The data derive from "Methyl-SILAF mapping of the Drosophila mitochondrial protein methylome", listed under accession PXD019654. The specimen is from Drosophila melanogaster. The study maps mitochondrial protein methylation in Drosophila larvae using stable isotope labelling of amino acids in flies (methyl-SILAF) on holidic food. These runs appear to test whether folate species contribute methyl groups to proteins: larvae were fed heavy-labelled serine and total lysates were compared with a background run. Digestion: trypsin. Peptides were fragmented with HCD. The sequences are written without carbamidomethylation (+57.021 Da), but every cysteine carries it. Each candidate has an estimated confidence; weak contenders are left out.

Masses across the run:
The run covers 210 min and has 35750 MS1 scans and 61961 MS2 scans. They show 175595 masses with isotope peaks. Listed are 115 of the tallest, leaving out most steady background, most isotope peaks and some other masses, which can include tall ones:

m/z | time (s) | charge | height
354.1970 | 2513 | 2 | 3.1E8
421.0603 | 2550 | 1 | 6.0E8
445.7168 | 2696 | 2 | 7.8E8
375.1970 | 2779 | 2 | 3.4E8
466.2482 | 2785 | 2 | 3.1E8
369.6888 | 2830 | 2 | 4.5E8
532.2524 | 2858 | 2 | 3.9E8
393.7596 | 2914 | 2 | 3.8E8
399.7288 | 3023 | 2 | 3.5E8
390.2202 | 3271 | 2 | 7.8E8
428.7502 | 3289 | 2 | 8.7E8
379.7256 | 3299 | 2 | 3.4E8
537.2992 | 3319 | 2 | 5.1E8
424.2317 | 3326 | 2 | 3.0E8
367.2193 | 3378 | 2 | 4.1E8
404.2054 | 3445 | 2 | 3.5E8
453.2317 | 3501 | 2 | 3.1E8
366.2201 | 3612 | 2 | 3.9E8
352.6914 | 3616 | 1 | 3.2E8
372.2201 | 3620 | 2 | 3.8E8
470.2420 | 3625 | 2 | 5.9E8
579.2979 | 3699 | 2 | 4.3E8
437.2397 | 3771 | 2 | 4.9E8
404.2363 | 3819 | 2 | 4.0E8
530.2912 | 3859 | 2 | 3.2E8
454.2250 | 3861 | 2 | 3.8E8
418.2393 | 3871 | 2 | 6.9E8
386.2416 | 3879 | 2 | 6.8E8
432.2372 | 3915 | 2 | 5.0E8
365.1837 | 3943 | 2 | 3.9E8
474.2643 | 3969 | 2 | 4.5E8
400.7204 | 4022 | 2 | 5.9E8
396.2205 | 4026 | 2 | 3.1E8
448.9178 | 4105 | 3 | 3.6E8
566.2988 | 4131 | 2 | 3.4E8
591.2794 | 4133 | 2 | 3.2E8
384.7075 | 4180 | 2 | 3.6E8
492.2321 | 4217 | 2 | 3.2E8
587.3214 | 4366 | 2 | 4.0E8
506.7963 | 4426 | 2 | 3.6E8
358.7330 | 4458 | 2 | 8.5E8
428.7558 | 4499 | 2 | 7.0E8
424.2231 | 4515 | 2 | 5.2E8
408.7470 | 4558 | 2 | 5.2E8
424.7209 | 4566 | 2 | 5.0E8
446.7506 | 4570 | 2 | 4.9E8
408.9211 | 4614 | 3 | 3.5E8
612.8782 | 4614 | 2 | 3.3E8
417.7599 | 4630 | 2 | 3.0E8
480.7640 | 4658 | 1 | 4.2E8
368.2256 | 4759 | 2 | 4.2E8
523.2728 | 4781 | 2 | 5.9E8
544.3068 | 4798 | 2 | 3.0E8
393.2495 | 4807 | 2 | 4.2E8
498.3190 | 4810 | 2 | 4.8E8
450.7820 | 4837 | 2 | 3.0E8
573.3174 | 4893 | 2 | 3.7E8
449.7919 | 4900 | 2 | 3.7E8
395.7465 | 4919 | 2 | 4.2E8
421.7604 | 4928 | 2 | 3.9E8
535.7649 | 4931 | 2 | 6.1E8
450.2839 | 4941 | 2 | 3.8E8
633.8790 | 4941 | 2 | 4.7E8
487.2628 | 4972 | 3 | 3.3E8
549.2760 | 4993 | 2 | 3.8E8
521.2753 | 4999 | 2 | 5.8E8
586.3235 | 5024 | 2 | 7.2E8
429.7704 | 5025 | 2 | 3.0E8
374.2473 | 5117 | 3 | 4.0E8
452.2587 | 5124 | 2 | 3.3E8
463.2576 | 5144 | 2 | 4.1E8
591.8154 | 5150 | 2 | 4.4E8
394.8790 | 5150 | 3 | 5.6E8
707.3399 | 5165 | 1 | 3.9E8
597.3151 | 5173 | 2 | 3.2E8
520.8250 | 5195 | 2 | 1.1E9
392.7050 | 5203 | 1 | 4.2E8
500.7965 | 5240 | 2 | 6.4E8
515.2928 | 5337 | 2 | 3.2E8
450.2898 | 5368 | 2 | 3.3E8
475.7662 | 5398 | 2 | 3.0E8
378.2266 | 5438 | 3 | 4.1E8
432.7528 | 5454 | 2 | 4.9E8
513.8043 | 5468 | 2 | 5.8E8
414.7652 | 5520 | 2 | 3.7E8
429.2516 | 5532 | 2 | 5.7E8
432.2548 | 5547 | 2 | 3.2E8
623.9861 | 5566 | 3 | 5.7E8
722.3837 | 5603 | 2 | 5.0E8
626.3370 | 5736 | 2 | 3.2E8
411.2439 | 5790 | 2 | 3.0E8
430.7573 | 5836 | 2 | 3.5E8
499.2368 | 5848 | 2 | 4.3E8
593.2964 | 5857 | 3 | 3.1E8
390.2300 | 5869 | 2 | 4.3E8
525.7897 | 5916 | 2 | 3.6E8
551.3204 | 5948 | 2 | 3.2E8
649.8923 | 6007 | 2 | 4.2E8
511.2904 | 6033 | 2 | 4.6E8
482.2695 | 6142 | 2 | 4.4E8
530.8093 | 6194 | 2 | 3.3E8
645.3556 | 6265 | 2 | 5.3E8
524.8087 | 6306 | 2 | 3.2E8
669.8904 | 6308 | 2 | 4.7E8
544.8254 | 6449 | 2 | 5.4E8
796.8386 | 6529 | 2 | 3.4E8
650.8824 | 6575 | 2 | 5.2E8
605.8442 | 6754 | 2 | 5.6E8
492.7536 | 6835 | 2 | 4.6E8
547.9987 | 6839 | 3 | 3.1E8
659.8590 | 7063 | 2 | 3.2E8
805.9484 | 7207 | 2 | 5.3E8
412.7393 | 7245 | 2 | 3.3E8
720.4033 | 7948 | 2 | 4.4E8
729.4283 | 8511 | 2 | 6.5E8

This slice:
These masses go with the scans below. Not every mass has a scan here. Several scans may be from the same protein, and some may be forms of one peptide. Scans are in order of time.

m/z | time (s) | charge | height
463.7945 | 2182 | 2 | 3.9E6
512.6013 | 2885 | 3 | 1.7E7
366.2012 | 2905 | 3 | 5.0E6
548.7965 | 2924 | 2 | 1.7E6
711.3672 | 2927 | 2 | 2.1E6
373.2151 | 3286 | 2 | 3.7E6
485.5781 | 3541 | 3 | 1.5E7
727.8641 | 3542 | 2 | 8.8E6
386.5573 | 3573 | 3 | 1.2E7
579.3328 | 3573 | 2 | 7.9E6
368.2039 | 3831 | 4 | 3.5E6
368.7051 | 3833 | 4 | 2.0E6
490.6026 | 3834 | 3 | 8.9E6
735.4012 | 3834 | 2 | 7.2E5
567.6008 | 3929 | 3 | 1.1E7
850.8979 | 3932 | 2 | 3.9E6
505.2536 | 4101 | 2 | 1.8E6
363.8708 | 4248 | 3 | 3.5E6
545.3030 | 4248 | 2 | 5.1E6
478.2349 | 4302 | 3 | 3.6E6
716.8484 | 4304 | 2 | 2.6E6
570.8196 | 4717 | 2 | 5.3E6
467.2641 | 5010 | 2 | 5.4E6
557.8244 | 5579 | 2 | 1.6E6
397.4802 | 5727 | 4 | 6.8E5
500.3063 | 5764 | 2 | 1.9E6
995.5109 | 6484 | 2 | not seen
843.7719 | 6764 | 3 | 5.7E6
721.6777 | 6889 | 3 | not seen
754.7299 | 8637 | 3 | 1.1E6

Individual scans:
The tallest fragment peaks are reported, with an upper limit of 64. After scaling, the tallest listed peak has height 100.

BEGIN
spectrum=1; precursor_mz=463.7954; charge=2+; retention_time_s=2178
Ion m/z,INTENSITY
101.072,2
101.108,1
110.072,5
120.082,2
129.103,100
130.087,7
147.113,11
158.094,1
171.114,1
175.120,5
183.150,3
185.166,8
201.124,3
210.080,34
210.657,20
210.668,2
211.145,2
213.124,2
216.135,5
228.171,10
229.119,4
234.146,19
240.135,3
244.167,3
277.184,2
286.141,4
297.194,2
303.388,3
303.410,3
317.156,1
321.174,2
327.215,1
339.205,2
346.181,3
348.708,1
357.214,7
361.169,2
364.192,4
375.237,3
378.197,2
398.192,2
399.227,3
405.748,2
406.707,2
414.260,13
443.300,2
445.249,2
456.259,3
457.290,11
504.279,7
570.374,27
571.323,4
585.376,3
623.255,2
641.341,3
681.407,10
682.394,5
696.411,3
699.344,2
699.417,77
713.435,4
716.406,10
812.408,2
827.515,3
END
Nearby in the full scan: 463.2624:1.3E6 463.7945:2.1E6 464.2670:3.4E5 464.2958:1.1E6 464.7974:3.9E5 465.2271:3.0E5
Explained peaks: 147.113 y_1 +K, 244.167 y_2 +P, 457.290 y_4 +GR, 570.374 y_5 +L, 699.417 y_6 +E, 827.515 y_7 +K, 414.260 y_7++, 228.171 b_2 +VK, 357.214 b_3 +E, 129.103 y_1-H2O, 130.087 y_1-NH3, 681.407 y_6-H2O, 682.394 y_6-NH3, 405.748 y_7-NH3++, 211.145 b_2-NH3, 339.205 b_3-H2O, 327.215 LGR internal, 456.259 ELGR internal, 101.108 immonium K
Likeliest peptide: VKELGRPK
Assignment confidence: very likely
Protein: Mitochondrial transcription factor A, isoform B (TFAM, Q86BR8)

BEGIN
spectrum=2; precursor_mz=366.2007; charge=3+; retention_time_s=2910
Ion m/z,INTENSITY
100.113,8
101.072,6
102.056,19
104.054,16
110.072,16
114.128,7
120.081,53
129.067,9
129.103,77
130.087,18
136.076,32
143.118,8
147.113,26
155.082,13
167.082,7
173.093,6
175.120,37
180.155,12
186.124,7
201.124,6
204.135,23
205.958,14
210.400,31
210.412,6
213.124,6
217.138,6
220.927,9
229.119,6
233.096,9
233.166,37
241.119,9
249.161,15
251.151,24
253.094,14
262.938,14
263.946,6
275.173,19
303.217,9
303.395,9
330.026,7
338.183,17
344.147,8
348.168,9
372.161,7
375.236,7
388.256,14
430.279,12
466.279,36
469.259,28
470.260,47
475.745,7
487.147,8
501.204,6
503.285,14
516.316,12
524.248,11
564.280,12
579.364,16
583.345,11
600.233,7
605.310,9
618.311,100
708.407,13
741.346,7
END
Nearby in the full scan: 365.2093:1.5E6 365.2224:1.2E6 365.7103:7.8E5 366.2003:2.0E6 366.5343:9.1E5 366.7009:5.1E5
Explained peaks: 147.113 y_1 +K, 303.217 y_2 +R, 466.279 y_3 +Y, 579.364 y_4 +L, 708.407 y_5 +E, 475.745 b_7++, 129.103 y_1-H2O, 130.087 y_1-NH3, 241.119 b_2-NH3, 372.161 b_3-NH3, 501.204 b_4-NH3, 102.056 immonium E, 104.054 immonium M, 136.076 immonium Y
Likeliest peptide: KEMELYRK
Assignment confidence: near certain
Protein: Mitochondrial transcription factor A, isoform B (TFAM, Q86BR8)

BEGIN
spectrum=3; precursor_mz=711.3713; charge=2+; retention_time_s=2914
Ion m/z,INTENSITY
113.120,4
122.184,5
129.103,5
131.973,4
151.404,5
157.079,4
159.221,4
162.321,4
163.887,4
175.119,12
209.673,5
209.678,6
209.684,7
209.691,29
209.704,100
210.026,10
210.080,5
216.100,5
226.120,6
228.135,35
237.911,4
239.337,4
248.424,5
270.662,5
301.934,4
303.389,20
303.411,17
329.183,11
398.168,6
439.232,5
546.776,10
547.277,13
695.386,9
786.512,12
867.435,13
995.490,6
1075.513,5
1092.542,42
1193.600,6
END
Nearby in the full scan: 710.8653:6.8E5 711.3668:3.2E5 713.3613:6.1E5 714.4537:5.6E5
Explained peaks: 175.119 y_1 +R, 439.232 y_3 +TY, 695.386 y_5 +KQ, 867.435 y_7 +GD, 995.490 y_8 +Q, 1092.542 y_9 +P, 546.776 y_9++, 1193.600 y_10 +T, 228.135 b_2 +IN, 329.183 b_3 +T, 1075.513 y_9-NH3, 398.168 PQGD internal, 547.277 y_9++ iso1
Likeliest peptide: INTPQGDKQTYR with an M+1 precursor
Assignment confidence: near certain
Protein: Mitochondrial transcription factor A, isoform B (TFAM, Q86BR8)

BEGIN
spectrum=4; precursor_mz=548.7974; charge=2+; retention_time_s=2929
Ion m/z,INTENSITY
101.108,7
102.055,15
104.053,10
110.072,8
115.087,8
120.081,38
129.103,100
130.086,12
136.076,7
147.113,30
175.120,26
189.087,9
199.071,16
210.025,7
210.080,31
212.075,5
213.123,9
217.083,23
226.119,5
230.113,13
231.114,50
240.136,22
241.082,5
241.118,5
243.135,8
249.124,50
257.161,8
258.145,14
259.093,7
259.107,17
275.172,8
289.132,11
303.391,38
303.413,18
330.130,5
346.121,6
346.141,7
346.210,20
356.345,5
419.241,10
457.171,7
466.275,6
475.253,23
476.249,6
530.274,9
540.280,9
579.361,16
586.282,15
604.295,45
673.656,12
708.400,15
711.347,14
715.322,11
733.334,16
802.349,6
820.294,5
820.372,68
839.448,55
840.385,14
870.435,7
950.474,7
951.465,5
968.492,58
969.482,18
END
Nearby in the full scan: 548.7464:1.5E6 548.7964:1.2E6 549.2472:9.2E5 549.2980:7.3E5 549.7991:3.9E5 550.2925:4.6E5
Same neutral mass as scan 2, at another charge and at about the same time. Shared peaks include that scan's y_1, y_3, y_4 and y_5.
Explained peaks: 147.113 y_1 +K, 466.275 y_3 +YR, 579.361 y_4 +L, 708.400 y_5 +E, 839.448 y_6 +M, 968.492 y_7 +E, 258.145 b_2 +KE, 950.474 b_7, 129.103 y_1-H2O, 130.086 y_1-NH3, 951.465 y_7-NH3, 240.136 b_2-H2O, 241.118 b_2-NH3, 101.108 a_1, 540.280 prec-NH3++, 102.055 immonium E, 104.053 immonium M, 136.076 immonium Y
Likeliest peptide: KEMELYRK
Assignment confidence: near certain
Protein: Mitochondrial transcription factor A, isoform B (TFAM, Q86BR8)
Further peaks fit a co-eluting peptide: EFSEEEAQK (2+), giving 275.172 y_2, 346.210 y_3, 475.253 y_4, 604.295 y_5, 733.334 y_6, 820.372 y_7

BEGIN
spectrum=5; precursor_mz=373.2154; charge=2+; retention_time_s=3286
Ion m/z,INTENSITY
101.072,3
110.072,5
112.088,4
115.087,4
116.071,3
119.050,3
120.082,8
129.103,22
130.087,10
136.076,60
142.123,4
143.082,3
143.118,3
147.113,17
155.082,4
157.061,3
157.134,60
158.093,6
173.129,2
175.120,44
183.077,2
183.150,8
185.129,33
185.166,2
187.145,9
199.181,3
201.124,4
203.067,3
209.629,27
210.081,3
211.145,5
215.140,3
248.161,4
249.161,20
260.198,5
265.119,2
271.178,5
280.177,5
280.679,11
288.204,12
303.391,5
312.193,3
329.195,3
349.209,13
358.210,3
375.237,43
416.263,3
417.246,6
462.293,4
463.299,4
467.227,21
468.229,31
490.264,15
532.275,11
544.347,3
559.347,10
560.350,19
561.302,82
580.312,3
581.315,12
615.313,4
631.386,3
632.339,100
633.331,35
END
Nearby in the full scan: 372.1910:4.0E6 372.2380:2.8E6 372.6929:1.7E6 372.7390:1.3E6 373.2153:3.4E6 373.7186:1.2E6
Explained peaks: 175.120 y_1 +R, 288.204 y_2 +L, 375.237 y_3 +S, 490.264 y_4 +D, 561.302 y_5 +A, 632.339 y_6 +A, 185.129 b_2 +IA, 158.093 y_1-NH3, 271.178 y_2-NH3, 358.210 y_3-NH3, 615.313 y_6-NH3, 157.134 a_2, 115.087 AA-CO internal, 143.082 AA internal, 173.129 SL-CO internal, 201.124 SL internal, 203.067 DS internal, 112.088 immonium R-NH3
Likeliest peptide: IAADSLR
Assignment confidence: near certain
Protein: Putative hydroxypyruvate isomerase (Gip, P36951) (or a close relative)

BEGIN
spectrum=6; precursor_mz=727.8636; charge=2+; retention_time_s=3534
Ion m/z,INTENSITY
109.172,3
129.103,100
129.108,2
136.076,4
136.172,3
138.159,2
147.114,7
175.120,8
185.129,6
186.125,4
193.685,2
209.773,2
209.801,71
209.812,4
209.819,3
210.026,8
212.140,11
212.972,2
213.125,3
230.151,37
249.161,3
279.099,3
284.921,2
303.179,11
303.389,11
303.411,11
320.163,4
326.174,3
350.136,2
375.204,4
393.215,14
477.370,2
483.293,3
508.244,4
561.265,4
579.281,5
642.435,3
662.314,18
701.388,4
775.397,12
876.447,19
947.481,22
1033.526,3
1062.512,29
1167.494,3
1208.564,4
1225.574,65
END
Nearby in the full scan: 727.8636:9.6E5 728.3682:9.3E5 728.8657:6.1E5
Explained peaks: 175.120 y_1 +R, 303.179 y_2 +Q, 561.265 y_4 +EE, 662.314 y_5 +T, 775.397 y_6 +L, 876.447 y_7 +T, 947.481 y_8 +A, 1062.512 y_9 +D, 1225.574 y_10 +Y, 230.151 b_2 +TK, 393.215 b_3 +Y, 508.244 b_4 +D, 579.281 b_5 +A, 212.140 b_2-H2O, 213.125 b_2-NH3, 375.204 b_3-H2O, 279.099 YD internal, 350.136 YDA internal, 136.076 immonium Y
Likeliest peptide: TKYDATLTEEQR
Assignment confidence: near certain
Protein: Mitochondrial transcription factor A, isoform B (TFAM, Q86BR8)

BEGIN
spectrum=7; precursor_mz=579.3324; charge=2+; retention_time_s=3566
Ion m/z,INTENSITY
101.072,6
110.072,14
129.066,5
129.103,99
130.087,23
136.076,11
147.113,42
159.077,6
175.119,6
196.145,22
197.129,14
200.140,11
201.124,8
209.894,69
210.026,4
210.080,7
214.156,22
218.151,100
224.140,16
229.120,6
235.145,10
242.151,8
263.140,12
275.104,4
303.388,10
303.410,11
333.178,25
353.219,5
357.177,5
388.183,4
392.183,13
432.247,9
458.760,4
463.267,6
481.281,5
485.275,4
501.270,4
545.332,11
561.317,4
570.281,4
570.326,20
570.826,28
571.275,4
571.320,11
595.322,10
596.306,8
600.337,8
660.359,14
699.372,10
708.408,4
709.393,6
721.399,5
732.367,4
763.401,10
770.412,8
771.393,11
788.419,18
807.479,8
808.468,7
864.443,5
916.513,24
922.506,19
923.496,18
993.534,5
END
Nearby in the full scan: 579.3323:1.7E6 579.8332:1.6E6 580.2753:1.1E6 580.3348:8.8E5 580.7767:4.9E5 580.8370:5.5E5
Explained peaks: 147.113 y_1 +K, 218.151 y_2 +A, 333.178 y_3 +D, 432.247 y_4 +V, 545.332 y_5 +L, 660.359 y_6 +D, 788.419 y_7 +Q, 916.513 y_8 +K, 458.760 y_8++, 242.151 b_2 +QL, 129.103 y_1-H2O, 130.087 y_1-NH3, 200.140 y_2-H2O, 201.124 y_2-NH3, 770.412 y_7-H2O, 771.393 y_7-NH3, 224.140 b_2-H2O, 353.219 b_3-NH3, 481.281 b_4-NH3, 595.322 b_5-H2O, 596.306 b_5-NH3, 708.408 b_6-H2O, 709.393 b_6-NH3, 807.479 b_7-H2O, 922.506 b_8-H2O, 993.534 b_9-H2O, 101.072 a_1, 214.156 a_2, 570.326 prec-H2O++, 229.120 DL internal, 357.177 QDL internal, 485.275 LKQD internal
Likeliest peptide: QLKQDLVDAK
Assignment confidence: near certain
Protein: Mitochondrial transcription factor A, isoform B (TFAM, Q86BR8)

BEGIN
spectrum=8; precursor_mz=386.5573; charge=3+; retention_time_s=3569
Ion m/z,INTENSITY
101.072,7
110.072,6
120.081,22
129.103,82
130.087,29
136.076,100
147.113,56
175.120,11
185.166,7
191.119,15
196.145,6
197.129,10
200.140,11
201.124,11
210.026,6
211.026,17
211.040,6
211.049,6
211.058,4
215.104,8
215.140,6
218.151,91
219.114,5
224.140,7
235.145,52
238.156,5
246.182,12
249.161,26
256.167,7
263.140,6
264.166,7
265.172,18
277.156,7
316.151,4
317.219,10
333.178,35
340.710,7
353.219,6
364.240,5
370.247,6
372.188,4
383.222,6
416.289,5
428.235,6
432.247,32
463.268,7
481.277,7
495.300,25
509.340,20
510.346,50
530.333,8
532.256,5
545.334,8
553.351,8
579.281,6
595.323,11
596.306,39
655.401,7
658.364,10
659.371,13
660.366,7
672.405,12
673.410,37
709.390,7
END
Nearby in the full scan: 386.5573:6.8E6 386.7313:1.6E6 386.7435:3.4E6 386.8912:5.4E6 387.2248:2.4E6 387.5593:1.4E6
The same neutral mass as scan 7, in a different charge state and at about the same time. Recurring here: scan 7's y_1, y_2, y_3, y_4, y_5 and y_6.
Explained peaks: 147.113 y_1 +K, 218.151 y_2 +A, 333.178 y_3 +D, 432.247 y_4 +V, 545.334 y_5 +L, 660.366 y_6 +D, 370.247 b_3 +QLK, 129.103 y_1-H2O, 130.087 y_1-NH3, 200.140 y_2-H2O, 201.124 y_2-NH3, 316.151 y_3-NH3, 264.166 y_5-H2O++, 224.140 b_2-H2O, 353.219 b_3-NH3, 481.277 b_4-NH3, 595.323 b_5-H2O, 596.306 b_5-NH3, 709.390 b_6-NH3, 101.072 a_1, 372.188 KQD internal
Likeliest peptide: QLKQDLVDAK
Assignment confidence: near certain
Protein: Mitochondrial transcription factor A, isoform B (TFAM, Q86BR8)

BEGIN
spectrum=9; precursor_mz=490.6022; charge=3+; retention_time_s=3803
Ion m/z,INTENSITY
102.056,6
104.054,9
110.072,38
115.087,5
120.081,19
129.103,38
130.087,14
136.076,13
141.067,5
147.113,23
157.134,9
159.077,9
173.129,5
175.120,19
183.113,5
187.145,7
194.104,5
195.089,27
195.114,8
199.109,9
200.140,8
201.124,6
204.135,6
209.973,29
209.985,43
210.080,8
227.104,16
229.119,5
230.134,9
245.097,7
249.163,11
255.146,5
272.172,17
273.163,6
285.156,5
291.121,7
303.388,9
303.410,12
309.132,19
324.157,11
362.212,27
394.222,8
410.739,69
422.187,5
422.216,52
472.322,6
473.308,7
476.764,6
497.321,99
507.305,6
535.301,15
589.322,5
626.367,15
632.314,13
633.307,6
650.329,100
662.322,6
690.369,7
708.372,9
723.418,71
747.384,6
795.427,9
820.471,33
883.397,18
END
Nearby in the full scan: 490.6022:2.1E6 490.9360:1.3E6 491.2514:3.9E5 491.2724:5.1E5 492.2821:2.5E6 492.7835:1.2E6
Explained peaks: 175.120 y_1 +R, 272.172 y_2 +P, 497.321 y_4 +PK, 249.163 y_4++, 626.367 y_5 +E, 723.418 y_6 +P, 362.212 y_6++, 820.471 y_7 +P, 410.739 y_7++, 195.089 b_2 +HG, 309.132 b_3 +N, 422.216 b_4 +L, 535.301 b_5 +I, 650.329 b_6 +D, 747.384 b_7 +P, 255.146 y_2-NH3, 291.121 b_3-H2O, 632.314 b_6-H2O, 633.307 b_6-NH3, 394.222 a_4, 507.305 a_5, 195.114 PP internal, 199.109 PE-CO internal, 201.124 ID-CO internal, 227.104 PE internal, 229.119 ID internal, 285.156 GNL internal, 324.157 PPE internal, 102.056 immonium E, 110.072 immonium H
Likeliest peptide: HGNLIDPPEPKPR
Assignment confidence: near certain
Protein: Mitochondrial transcription factor A, isoform B (TFAM, Q86BR8)

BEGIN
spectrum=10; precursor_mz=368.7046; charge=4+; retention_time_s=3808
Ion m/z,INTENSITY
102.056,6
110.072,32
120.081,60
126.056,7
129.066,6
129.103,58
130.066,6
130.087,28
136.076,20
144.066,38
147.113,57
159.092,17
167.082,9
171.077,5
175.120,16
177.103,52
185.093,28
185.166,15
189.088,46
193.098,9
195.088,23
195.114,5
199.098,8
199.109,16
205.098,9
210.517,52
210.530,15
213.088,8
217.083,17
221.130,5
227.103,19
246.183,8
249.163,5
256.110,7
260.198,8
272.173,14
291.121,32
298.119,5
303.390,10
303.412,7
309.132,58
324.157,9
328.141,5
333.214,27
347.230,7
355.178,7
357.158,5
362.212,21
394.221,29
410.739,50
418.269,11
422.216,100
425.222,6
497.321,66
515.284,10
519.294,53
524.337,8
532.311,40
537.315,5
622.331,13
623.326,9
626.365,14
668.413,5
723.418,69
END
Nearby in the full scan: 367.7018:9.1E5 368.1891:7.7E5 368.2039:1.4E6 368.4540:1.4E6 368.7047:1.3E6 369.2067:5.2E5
Explained peaks: 175.120 y_1 +R, 272.173 y_2 +P, 497.321 y_4 +PK, 249.163 y_4++, 626.365 y_5 +E, 723.418 y_6 +P, 362.212 y_6++, 410.739 y_7++ +P, 195.088 b_2 +HG, 309.132 b_3 +N, 422.216 b_4 +L, 291.121 b_3-H2O, 394.221 a_4, 324.157 PPE internal, 102.056 immonium E, 110.072 immonium H
Likeliest peptide: HGNLIDPPEPKPR with an M+2 precursor
Assignment confidence: near certain
Protein: Mitochondrial transcription factor A, isoform B (TFAM, Q86BR8)

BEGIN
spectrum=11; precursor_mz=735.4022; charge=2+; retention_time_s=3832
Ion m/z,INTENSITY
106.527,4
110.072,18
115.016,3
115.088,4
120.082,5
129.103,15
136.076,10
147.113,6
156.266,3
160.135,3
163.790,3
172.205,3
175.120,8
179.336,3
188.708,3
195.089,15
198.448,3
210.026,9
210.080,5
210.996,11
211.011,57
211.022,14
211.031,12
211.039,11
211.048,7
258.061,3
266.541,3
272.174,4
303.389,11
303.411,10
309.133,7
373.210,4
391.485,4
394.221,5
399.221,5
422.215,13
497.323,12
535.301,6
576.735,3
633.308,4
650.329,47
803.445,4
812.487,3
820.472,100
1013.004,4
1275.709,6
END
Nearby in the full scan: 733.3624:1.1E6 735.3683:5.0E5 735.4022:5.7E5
The same neutral mass as scan 9, in a different charge state and at about the same time. Recurring here: scan 9's b_3, b_4, b_5, b_6, y_1, y_2, y_4 and y_7.
Explained peaks: 175.120 y_1 +R, 272.174 y_2 +P, 497.323 y_4 +PK, 820.472 y_7 +PPE, 1275.709 y_11, 195.089 b_2 +HG, 309.133 b_3 +N, 422.215 b_4 +L, 535.301 b_5 +I, 650.329 b_6 +D, 803.445 y_7-NH3, 633.308 b_6-NH3, 394.221 a_4, 110.072 immonium H
Likeliest peptide: HGNLIDPPEPKPR
Assignment confidence: near certain
Protein: Mitochondrial transcription factor A, isoform B (TFAM, Q86BR8)

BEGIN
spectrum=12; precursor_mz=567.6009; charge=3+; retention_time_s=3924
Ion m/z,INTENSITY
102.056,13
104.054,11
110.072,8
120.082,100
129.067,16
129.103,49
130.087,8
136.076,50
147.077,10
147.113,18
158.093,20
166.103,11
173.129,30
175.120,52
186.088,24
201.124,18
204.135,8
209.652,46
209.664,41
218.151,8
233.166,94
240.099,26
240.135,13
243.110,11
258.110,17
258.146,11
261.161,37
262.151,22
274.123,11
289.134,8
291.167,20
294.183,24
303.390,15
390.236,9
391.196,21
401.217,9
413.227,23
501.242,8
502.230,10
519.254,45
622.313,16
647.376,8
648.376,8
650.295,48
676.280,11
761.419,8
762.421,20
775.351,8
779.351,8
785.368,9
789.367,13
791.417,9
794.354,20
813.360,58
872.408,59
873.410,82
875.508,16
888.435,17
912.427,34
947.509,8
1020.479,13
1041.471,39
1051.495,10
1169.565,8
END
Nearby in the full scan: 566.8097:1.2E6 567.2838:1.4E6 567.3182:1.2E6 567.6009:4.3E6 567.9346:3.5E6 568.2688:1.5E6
Explained peaks: 175.120 y_1 +R, 262.151 y_2 +S, 391.196 y_3 +E, 519.254 y_4 +Q, 650.295 y_5 +M, 813.360 y_6 +Y, 912.427 y_7 +V, 1041.471 y_8 +E, 1169.565 y_9 +K, 794.354 y_13++, 201.124 b_2 +LS, 789.367 b_7, 888.435 b_8 +V, 1051.495 b_9 +Y, 158.093 y_1-NH3, 501.242 y_4-H2O, 502.230 y_4-NH3, 173.129 a_2, 102.056 immonium E, 104.054 immonium M, 136.076 immonium Y
Likeliest peptide: LSDSEKEVYMQESR
Assignment confidence: near certain
Protein: Mitochondrial transcription factor A, isoform B (TFAM, Q86BR8)

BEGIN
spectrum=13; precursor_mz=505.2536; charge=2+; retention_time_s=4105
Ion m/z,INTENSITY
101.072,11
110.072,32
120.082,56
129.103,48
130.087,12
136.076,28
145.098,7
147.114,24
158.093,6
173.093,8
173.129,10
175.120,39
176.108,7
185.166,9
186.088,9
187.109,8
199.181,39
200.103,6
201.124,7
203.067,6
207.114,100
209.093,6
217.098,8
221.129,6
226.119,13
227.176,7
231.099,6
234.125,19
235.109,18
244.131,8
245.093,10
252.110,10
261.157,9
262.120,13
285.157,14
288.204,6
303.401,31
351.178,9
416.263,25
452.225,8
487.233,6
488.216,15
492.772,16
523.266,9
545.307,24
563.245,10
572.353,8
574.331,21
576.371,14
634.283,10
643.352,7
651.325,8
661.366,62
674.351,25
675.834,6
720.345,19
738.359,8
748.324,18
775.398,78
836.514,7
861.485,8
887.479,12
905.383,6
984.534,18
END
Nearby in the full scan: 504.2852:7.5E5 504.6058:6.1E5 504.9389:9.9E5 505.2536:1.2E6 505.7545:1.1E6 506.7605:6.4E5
Explained peaks: 175.120 y_1 +R, 288.204 y_2 +L, 416.263 y_3 +Q, 545.307 y_4 +E, 674.351 y_5 +E, 775.398 y_6 +T, 235.109 b_2 +SF, 158.093 y_1-NH3, 217.098 b_2-H2O, 207.114 a_2, 101.072 immonium Q, 120.082 immonium F
Likeliest peptide: SFTEEQLR
Assignment confidence: near certain
Protein: GH21596p (Dmel\CG5023, Q9I7J0)
Further peaks fit a co-eluting peptide: HNVTAQSISGTGALR (3+), giving 252.110 b_2, 351.178 b_3, 452.225 b_4, 523.266 b_5, 574.331 y_6, 651.325 b_6, 661.366 y_7, 738.359 b_7, 861.485 y_9

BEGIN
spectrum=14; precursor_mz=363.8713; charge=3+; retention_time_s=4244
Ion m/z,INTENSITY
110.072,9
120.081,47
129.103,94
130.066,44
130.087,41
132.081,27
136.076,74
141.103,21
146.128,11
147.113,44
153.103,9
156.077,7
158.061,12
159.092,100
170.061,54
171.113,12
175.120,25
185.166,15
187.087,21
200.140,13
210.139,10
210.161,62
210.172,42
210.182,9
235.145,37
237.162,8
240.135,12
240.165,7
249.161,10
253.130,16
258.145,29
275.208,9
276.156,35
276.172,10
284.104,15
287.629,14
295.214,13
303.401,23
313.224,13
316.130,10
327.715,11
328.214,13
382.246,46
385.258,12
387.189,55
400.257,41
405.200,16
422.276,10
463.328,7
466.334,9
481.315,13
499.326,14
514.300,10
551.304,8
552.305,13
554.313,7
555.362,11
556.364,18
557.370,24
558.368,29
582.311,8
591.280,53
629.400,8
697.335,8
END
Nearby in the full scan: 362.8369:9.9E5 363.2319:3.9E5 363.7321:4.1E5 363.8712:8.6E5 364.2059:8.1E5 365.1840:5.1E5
Explained peaks: 147.113 y_1 +K, 276.156 y_2 +E, 405.200 y_3 +E, 591.280 y_4 +W, 200.140 b_2 +KA, 313.224 b_3 +I, 400.257 b_4 +S, 499.326 b_5 +V, 129.103 y_1-H2O, 130.087 y_1-NH3, 258.145 y_2-H2O, 387.189 y_3-H2O, 287.629 y_4-NH3++, 295.214 b_3-H2O, 382.246 b_4-H2O, 481.315 b_5-H2O, 159.092 immonium W
Likeliest peptide: KAISVWEEK
Assignment confidence: near certain
Protein: Mitochondrial transcription factor A, isoform B (TFAM, Q86BR8)

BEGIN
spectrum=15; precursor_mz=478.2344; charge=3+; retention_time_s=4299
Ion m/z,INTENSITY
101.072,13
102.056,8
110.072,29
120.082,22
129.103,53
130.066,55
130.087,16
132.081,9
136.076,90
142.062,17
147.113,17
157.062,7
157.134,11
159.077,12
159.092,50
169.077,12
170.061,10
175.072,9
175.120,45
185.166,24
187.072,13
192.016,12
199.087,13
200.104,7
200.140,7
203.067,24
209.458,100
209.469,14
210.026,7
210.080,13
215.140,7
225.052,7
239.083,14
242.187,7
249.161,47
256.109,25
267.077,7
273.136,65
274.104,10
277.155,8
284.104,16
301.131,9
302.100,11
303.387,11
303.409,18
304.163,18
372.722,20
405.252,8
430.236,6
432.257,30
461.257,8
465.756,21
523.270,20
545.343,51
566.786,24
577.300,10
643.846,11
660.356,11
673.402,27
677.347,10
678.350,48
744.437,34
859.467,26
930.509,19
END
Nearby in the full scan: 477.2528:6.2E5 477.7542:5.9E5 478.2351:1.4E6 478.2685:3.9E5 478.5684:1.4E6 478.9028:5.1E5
Explained peaks: 175.120 y_1 +R, 304.163 y_2 +E, 432.257 y_3 +K, 545.343 y_4 +L, 673.402 y_5 +Q, 744.437 y_6 +A, 372.722 y_6++, 859.467 y_7 +D, 430.236 y_7++, 930.509 y_8 +A, 465.756 y_8++, 523.270 y_9++ +D, 566.786 y_10++ +S, 301.131 b_2 +NW, 284.104 b_2-NH3, 273.136 a_2, 274.104 SDA internal, 302.100 DAD internal, 101.072 immonium Q, 102.056 immonium E, 159.092 immonium W
Likeliest peptide: NWSDADAQLKER
Assignment confidence: near certain
Protein: Mitochondrial transcription factor A, isoform B (TFAM, Q86BR8)

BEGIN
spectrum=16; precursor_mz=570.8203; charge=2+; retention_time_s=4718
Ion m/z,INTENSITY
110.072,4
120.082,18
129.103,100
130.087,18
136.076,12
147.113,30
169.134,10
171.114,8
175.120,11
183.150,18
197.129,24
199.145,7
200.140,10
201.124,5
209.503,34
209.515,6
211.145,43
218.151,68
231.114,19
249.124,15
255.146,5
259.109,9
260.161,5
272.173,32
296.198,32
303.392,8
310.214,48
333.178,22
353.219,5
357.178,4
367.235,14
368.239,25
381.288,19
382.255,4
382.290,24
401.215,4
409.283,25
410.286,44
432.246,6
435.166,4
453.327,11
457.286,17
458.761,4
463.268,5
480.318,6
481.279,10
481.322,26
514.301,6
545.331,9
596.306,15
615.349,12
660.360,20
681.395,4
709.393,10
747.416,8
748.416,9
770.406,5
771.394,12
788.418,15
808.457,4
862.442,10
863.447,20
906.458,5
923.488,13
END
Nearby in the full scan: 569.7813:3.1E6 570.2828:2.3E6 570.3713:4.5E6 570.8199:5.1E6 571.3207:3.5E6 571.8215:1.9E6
Against scan 8, this peptide measures about 17.02 Da lighter. Recurring here: that scan's y_1, y_2, y_3, y_4, y_5 and y_6. Shifted by that mass: scan 8's b_3 to 353.219.
Explained peaks: 147.113 y_1 +K, 218.151 y_2 +A, 333.178 y_3 +D, 432.246 y_4 +V, 545.331 y_5 +L, 660.360 y_6 +D, 788.418 y_7 +Q, 458.761 y_8++ +K, 353.219 b_3 +[Gln->pyro-Glu]-QLK, 481.279 b_4 +Q, 596.306 b_5 +D, 709.393 b_6 +L, 808.457 b_7 +V, 923.488 b_8 +D, 129.103 y_1-H2O, 130.087 y_1-NH3, 200.140 y_2-H2O, 201.124 y_2-NH3, 770.406 y_7-H2O, 771.394 y_7-NH3, 463.268 b_4-H2O, 906.458 b_8-NH3, 197.129 a_2, 681.395 a_6, 357.178 QDL internal
Likeliest peptide: [Gln->pyro-Glu]-QLKQDLVDAK
Assignment confidence: near certain
Protein: Mitochondrial transcription factor A, isoform B (TFAM, Q86BR8)

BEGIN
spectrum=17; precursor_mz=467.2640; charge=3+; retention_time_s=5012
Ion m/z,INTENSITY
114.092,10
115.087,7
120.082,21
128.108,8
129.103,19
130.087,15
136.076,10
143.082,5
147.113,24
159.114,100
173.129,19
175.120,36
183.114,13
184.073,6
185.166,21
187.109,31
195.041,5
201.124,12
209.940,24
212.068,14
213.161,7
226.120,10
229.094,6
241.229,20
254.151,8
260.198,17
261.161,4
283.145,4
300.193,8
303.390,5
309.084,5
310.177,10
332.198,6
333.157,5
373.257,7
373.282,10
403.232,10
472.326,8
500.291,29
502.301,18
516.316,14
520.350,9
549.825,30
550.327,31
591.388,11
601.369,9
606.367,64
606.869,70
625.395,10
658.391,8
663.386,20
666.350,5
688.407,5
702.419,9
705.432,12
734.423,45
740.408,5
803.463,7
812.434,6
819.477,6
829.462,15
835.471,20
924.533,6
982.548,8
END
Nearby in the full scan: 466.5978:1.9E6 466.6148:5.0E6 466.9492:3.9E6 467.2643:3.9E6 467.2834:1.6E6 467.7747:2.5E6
Explained peaks: 175.120 y_1 +R, 373.257 y_3 +VV, 502.301 y_4 +E, 601.369 y_5 +V, 702.419 y_6 +T, 803.463 y_7 +T, 143.082 b_2 +AA, 115.087 a_2
Likeliest peptide: AAN[Deamidated]PQITTVEVVR with an M+1 precursor
Assignment confidence: toss-up
Competing matches: AANPQITTVEVVR with an M+2 precursor [long shot]; AANPQ[Deamidated]ITTVEVVR with an M+1 precursor [long shot]
Deamidation and a 13C precursor both add about 1 Da.
Protein: Mitochondrial transcription factor A, isoform B (TFAM, Q86BR8)

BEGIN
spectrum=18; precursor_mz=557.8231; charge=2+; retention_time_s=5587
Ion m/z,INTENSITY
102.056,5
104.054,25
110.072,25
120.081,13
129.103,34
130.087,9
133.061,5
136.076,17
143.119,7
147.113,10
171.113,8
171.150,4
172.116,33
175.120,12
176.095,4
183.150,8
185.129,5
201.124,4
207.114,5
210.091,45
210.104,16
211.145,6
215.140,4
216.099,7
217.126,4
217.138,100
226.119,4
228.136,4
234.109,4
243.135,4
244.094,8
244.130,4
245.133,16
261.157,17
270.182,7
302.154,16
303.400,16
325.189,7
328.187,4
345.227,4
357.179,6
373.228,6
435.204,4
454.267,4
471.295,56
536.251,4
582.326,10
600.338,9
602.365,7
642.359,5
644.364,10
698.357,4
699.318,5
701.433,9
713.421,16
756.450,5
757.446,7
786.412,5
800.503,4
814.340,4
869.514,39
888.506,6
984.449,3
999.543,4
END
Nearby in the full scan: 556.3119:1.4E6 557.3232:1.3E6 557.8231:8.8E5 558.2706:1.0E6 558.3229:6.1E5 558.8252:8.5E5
Explained peaks: 147.113 y_1 +K, 261.157 y_2 +N, 471.295 y_4 +PI, 600.338 y_5 +E, 713.421 y_6 +I, 869.514 y_8 +GV, 245.133 b_2 +MI, 302.154 b_3 +G, 129.103 y_1-H2O, 130.087 y_1-NH3, 244.130 y_2-NH3, 454.267 y_4-NH3, 582.326 y_5-H2O, 217.138 a_2, 143.119 IG-CO internal, 171.113 IG internal, 183.150 PI-CO internal, 211.145 PI internal, 215.140 IE-CO internal, 228.136 IN internal, 243.135 IE internal, 270.182 IGV internal, 325.189 PIN internal, 102.056 immonium E, 104.054 immonium M
Likeliest peptide: MIGVIEPINK with an M+1 precursor
Assignment confidence: near certain
Protein: Putative hydroxypyruvate isomerase (Gip, P36951)

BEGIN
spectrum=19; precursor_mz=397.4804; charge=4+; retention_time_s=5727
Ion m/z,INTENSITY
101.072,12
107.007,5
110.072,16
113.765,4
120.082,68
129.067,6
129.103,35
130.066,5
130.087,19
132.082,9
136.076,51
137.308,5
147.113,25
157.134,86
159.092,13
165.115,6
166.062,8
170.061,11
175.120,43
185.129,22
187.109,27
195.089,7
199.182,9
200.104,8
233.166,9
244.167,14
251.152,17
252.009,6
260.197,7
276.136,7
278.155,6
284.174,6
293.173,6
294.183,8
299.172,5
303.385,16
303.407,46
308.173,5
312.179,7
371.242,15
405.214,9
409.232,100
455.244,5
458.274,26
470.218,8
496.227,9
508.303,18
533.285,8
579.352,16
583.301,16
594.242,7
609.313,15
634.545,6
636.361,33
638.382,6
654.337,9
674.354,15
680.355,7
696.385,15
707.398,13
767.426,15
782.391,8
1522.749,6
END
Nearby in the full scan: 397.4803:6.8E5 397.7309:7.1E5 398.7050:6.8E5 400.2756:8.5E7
Explained peaks: 175.120 y_1 +R, 312.179 y_2 +H, 409.232 y_3 +P, 508.303 y_4 +V, 636.361 y_5 +Q, 707.398 y_6 +A, 185.129 b_2 +AL, 767.426 b_7, 157.134 a_2, 195.089 GH internal, 200.104 AQ internal, 276.136 FQ internal, 299.172 AQV internal, 308.173 IGH internal, 455.244 IGHF internal, 470.218 GHFQ internal, 101.072 immonium Q, 110.072 immonium H, 120.082 immonium F
Likeliest peptide: ALIGHFQIAQVPHR
Assignment confidence: near certain
Protein: Putative hydroxypyruvate isomerase (Gip, P36951)

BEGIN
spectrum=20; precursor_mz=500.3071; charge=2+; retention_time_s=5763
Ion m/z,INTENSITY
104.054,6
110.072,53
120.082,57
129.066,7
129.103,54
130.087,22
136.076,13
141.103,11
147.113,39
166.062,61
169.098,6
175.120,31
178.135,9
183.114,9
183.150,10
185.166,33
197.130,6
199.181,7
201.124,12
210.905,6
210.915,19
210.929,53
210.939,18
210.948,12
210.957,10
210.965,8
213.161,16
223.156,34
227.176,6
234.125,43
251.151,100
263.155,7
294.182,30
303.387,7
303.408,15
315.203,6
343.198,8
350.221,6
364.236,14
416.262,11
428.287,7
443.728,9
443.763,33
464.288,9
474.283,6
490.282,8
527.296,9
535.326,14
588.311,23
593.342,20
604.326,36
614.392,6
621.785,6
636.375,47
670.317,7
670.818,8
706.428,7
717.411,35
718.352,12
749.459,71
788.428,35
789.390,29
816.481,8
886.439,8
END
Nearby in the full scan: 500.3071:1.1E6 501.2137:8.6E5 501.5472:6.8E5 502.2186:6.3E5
Explained peaks: 147.113 y_1 +K, 294.182 y_2 +F, 464.288 y_4 +GL, 535.326 y_5 +A, 636.375 y_6 +T, 749.459 y_7 +L, 443.763 y_8++ +H, 251.151 b_2 +IH, 364.236 b_3 +L, 593.342 b_6 +TAG, 706.428 b_7 +L, 129.103 y_1-H2O, 130.087 y_1-NH3, 223.156 a_2, 129.066 AG internal, 343.198 LTAG internal, 110.072 immonium H, 120.082 immonium F
Likeliest peptide: IHLTAGLFK
Assignment confidence: near certain
Protein: Putative hydroxypyruvate isomerase (Gip, P36951)

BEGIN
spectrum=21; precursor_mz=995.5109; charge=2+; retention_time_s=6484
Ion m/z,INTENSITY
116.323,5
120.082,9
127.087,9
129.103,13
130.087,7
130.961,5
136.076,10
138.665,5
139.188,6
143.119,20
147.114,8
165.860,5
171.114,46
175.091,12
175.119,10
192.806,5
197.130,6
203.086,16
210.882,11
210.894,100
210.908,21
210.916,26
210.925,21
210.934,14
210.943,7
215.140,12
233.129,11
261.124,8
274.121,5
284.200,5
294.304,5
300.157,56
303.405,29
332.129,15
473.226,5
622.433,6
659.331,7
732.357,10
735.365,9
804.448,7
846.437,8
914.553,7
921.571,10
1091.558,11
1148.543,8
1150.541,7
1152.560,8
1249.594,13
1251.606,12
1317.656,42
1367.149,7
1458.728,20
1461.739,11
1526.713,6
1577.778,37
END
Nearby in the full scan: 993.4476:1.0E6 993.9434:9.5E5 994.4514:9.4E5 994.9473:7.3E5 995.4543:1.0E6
Explained peaks: 147.114 y_1 +K, 804.448 y_8, 1091.558 y_11 +GET, 1317.656 y_13 +PE, 659.331 y_13++, 1577.778 y_15 +PY, 171.114 b_2 +AV, 300.157 b_3 +E, 129.103 y_1-H2O, 130.087 y_1-NH3, 732.357 y_14-NH3++, 143.119 a_2, 136.076 immonium Y
Likeliest peptide: AVEIPYPEGETSDVVSAVK
Assignment confidence: very likely
Protein: Putative hydroxypyruvate isomerase (Gip, P36951)

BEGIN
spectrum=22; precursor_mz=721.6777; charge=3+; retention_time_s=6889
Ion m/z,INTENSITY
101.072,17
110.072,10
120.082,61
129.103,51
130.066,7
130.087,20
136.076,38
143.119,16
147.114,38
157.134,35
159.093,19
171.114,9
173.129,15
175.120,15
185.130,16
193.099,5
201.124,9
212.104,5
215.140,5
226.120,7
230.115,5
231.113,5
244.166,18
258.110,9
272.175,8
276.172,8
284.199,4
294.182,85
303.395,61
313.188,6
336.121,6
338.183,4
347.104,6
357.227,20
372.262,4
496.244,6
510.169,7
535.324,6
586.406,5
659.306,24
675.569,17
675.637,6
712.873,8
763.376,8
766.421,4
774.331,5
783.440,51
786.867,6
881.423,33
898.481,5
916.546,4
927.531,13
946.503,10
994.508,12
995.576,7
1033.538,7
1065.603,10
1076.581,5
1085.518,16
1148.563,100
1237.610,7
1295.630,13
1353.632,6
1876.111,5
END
Explained peaks: 147.114 y_1 +K, 244.166 y_2 +P, 372.262 y_3 +K, 535.324 y_4 +Y, 881.423 y_7 +GCE, 994.508 y_8 +I, 1237.610 y_10 +GW, 786.867 y_13++ +GYD, 185.130 b_2 +AL, 313.188 b_3 +Q, 129.103 y_1-H2O, 130.087 y_1-NH3, 157.134 a_2, 336.121 GYD internal, 347.104 GCE internal, 510.169 GCEY internal, 101.072 immonium Q, 120.082 immonium F, 136.076 immonium Y, 159.093 immonium W
Likeliest peptide: ALQEFGYDGWIGCEYKPK with an M+2 precursor
Assignment confidence: near certain
Protein: Putative hydroxypyruvate isomerase (Gip, P36951)

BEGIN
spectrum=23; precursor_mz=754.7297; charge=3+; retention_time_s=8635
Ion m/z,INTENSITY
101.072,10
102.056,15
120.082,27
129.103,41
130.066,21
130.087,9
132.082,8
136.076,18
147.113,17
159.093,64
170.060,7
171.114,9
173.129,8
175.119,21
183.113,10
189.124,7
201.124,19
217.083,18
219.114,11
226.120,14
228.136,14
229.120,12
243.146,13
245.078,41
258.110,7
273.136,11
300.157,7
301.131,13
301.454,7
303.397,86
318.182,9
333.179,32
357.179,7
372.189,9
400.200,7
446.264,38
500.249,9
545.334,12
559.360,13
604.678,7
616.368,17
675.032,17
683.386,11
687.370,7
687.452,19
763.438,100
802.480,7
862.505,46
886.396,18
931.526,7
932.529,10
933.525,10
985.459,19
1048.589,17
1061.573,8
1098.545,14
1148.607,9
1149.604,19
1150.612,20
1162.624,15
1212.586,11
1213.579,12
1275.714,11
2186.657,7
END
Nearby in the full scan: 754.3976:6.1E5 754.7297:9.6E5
Explained peaks: 147.113 y_1 +K, 333.179 y_3 +GE, 446.264 y_4 +I, 545.334 y_5 +V, 616.368 y_6 +A, 763.438 y_7 +F, 862.505 y_8 +V, 1048.589 y_9 +W, 1162.624 y_10 +N, 1275.714 y_11 +L, 243.146 b_2 +NK, 372.189 b_3 +E, 500.249 b_4 +Q, 886.396 b_7 +EQE, 985.459 b_8 +V, 1098.545 b_9 +L, 1212.586 b_10 +N, 129.103 y_1-H2O, 130.087 y_1-NH3, 130.066 y_2-NH3++, 226.120 b_2-NH3, 171.114 AV internal, 201.124 EV-CO internal, 219.114 FA internal, 228.136 LN internal, 229.120 EV internal, 258.110 EQ internal, 273.136 NW-CO internal, 300.157 IGE internal, 301.131 NW internal, 318.182 VFA internal, 357.179 QEV internal, 400.200 NWV internal, 101.072 immonium Q, 102.056 immonium E, 120.082 immonium F, 159.093 immonium W
Likeliest peptide: NKEQEQEVLNWVFAVIGEK with an M+2 precursor
Assignment confidence: near certain
Protein: GH21596p (Dmel\CG5023, Q9I7J0)

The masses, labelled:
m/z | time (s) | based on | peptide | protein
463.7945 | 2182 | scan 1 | VKELGRPK | TFAM
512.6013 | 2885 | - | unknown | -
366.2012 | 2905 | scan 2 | KEMELYRK | TFAM
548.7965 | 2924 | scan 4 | KEMELYRK | TFAM
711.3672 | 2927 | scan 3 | INTPQGDKQTYR with an M+1 precursor | TFAM
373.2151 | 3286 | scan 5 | IAADSLR | Gip (or a close relative)
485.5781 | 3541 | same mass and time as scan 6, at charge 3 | TKYDATLTEEQR | TFAM
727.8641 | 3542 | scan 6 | TKYDATLTEEQR | TFAM
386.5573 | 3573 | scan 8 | QLKQDLVDAK | TFAM
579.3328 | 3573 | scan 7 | QLKQDLVDAK | TFAM
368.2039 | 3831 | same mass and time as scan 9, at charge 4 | HGNLIDPPEPKPR | TFAM
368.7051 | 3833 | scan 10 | HGNLIDPPEPKPR with an M+2 precursor | TFAM
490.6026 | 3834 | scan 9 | HGNLIDPPEPKPR | TFAM
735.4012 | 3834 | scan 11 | HGNLIDPPEPKPR | TFAM
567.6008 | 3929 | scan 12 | LSDSEKEVYMQESR | TFAM
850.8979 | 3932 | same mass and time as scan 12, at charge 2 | LSDSEKEVYMQESR | TFAM
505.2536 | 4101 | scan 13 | SFTEEQLR | GH21596p (Q9I7J0)
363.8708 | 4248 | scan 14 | KAISVWEEK | TFAM
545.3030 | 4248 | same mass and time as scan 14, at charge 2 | KAISVWEEK | TFAM
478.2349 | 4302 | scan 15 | NWSDADAQLKER | TFAM
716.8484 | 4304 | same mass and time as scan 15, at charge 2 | NWSDADAQLKER | TFAM
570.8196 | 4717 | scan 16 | [Gln->pyro-Glu]-QLKQDLVDAK | TFAM
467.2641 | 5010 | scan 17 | AAN[Deamidated]PQITTVEVVR with an M+1 precursor (uncertain) | TFAM
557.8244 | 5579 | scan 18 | MIGVIEPINK with an M+1 precursor | Gip
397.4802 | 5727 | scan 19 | ALIGHFQIAQVPHR | Gip
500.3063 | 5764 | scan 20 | IHLTAGLFK | Gip
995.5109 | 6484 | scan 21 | AVEIPYPEGETSDVVSAVK | Gip
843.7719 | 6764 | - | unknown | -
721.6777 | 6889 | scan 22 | ALQEFGYDGWIGCEYKPK with an M+2 precursor | Gip
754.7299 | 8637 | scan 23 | NKEQEQEVLNWVFAVIGEK with an M+2 precursor | GH21596p (Q9I7J0)

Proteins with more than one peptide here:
- Scans 1, 2, 3, 4, 6, 7, 8, 9, 10, 11, 12, 14, 15, 16 and 17: 10 peptides of Mitochondrial transcription factor A, isoform B (TFAM, Q86BR8). These scans cover residues 98-110, 115-126, 143-154, 159-168, 177-184, 199-210, 223-252 and 264-276 of its 284 residues.
- Scans 5, 18, 19, 20, 21 and 22: 6 peptides of Putative hydroxypyruvate isomerase (Gip, P36951). These scans cover residues 34-52, 105-113, 130-136, 140-149, 200-213 and 230-247 of its 264 residues. 1 of the peptides could also come from a close relative.
- Scans 13 and 23: 2 peptides of GH21596p (Dmel\CG5023, Q9I7J0). These scans cover residues 5-23 and 132-139 of its 169 residues.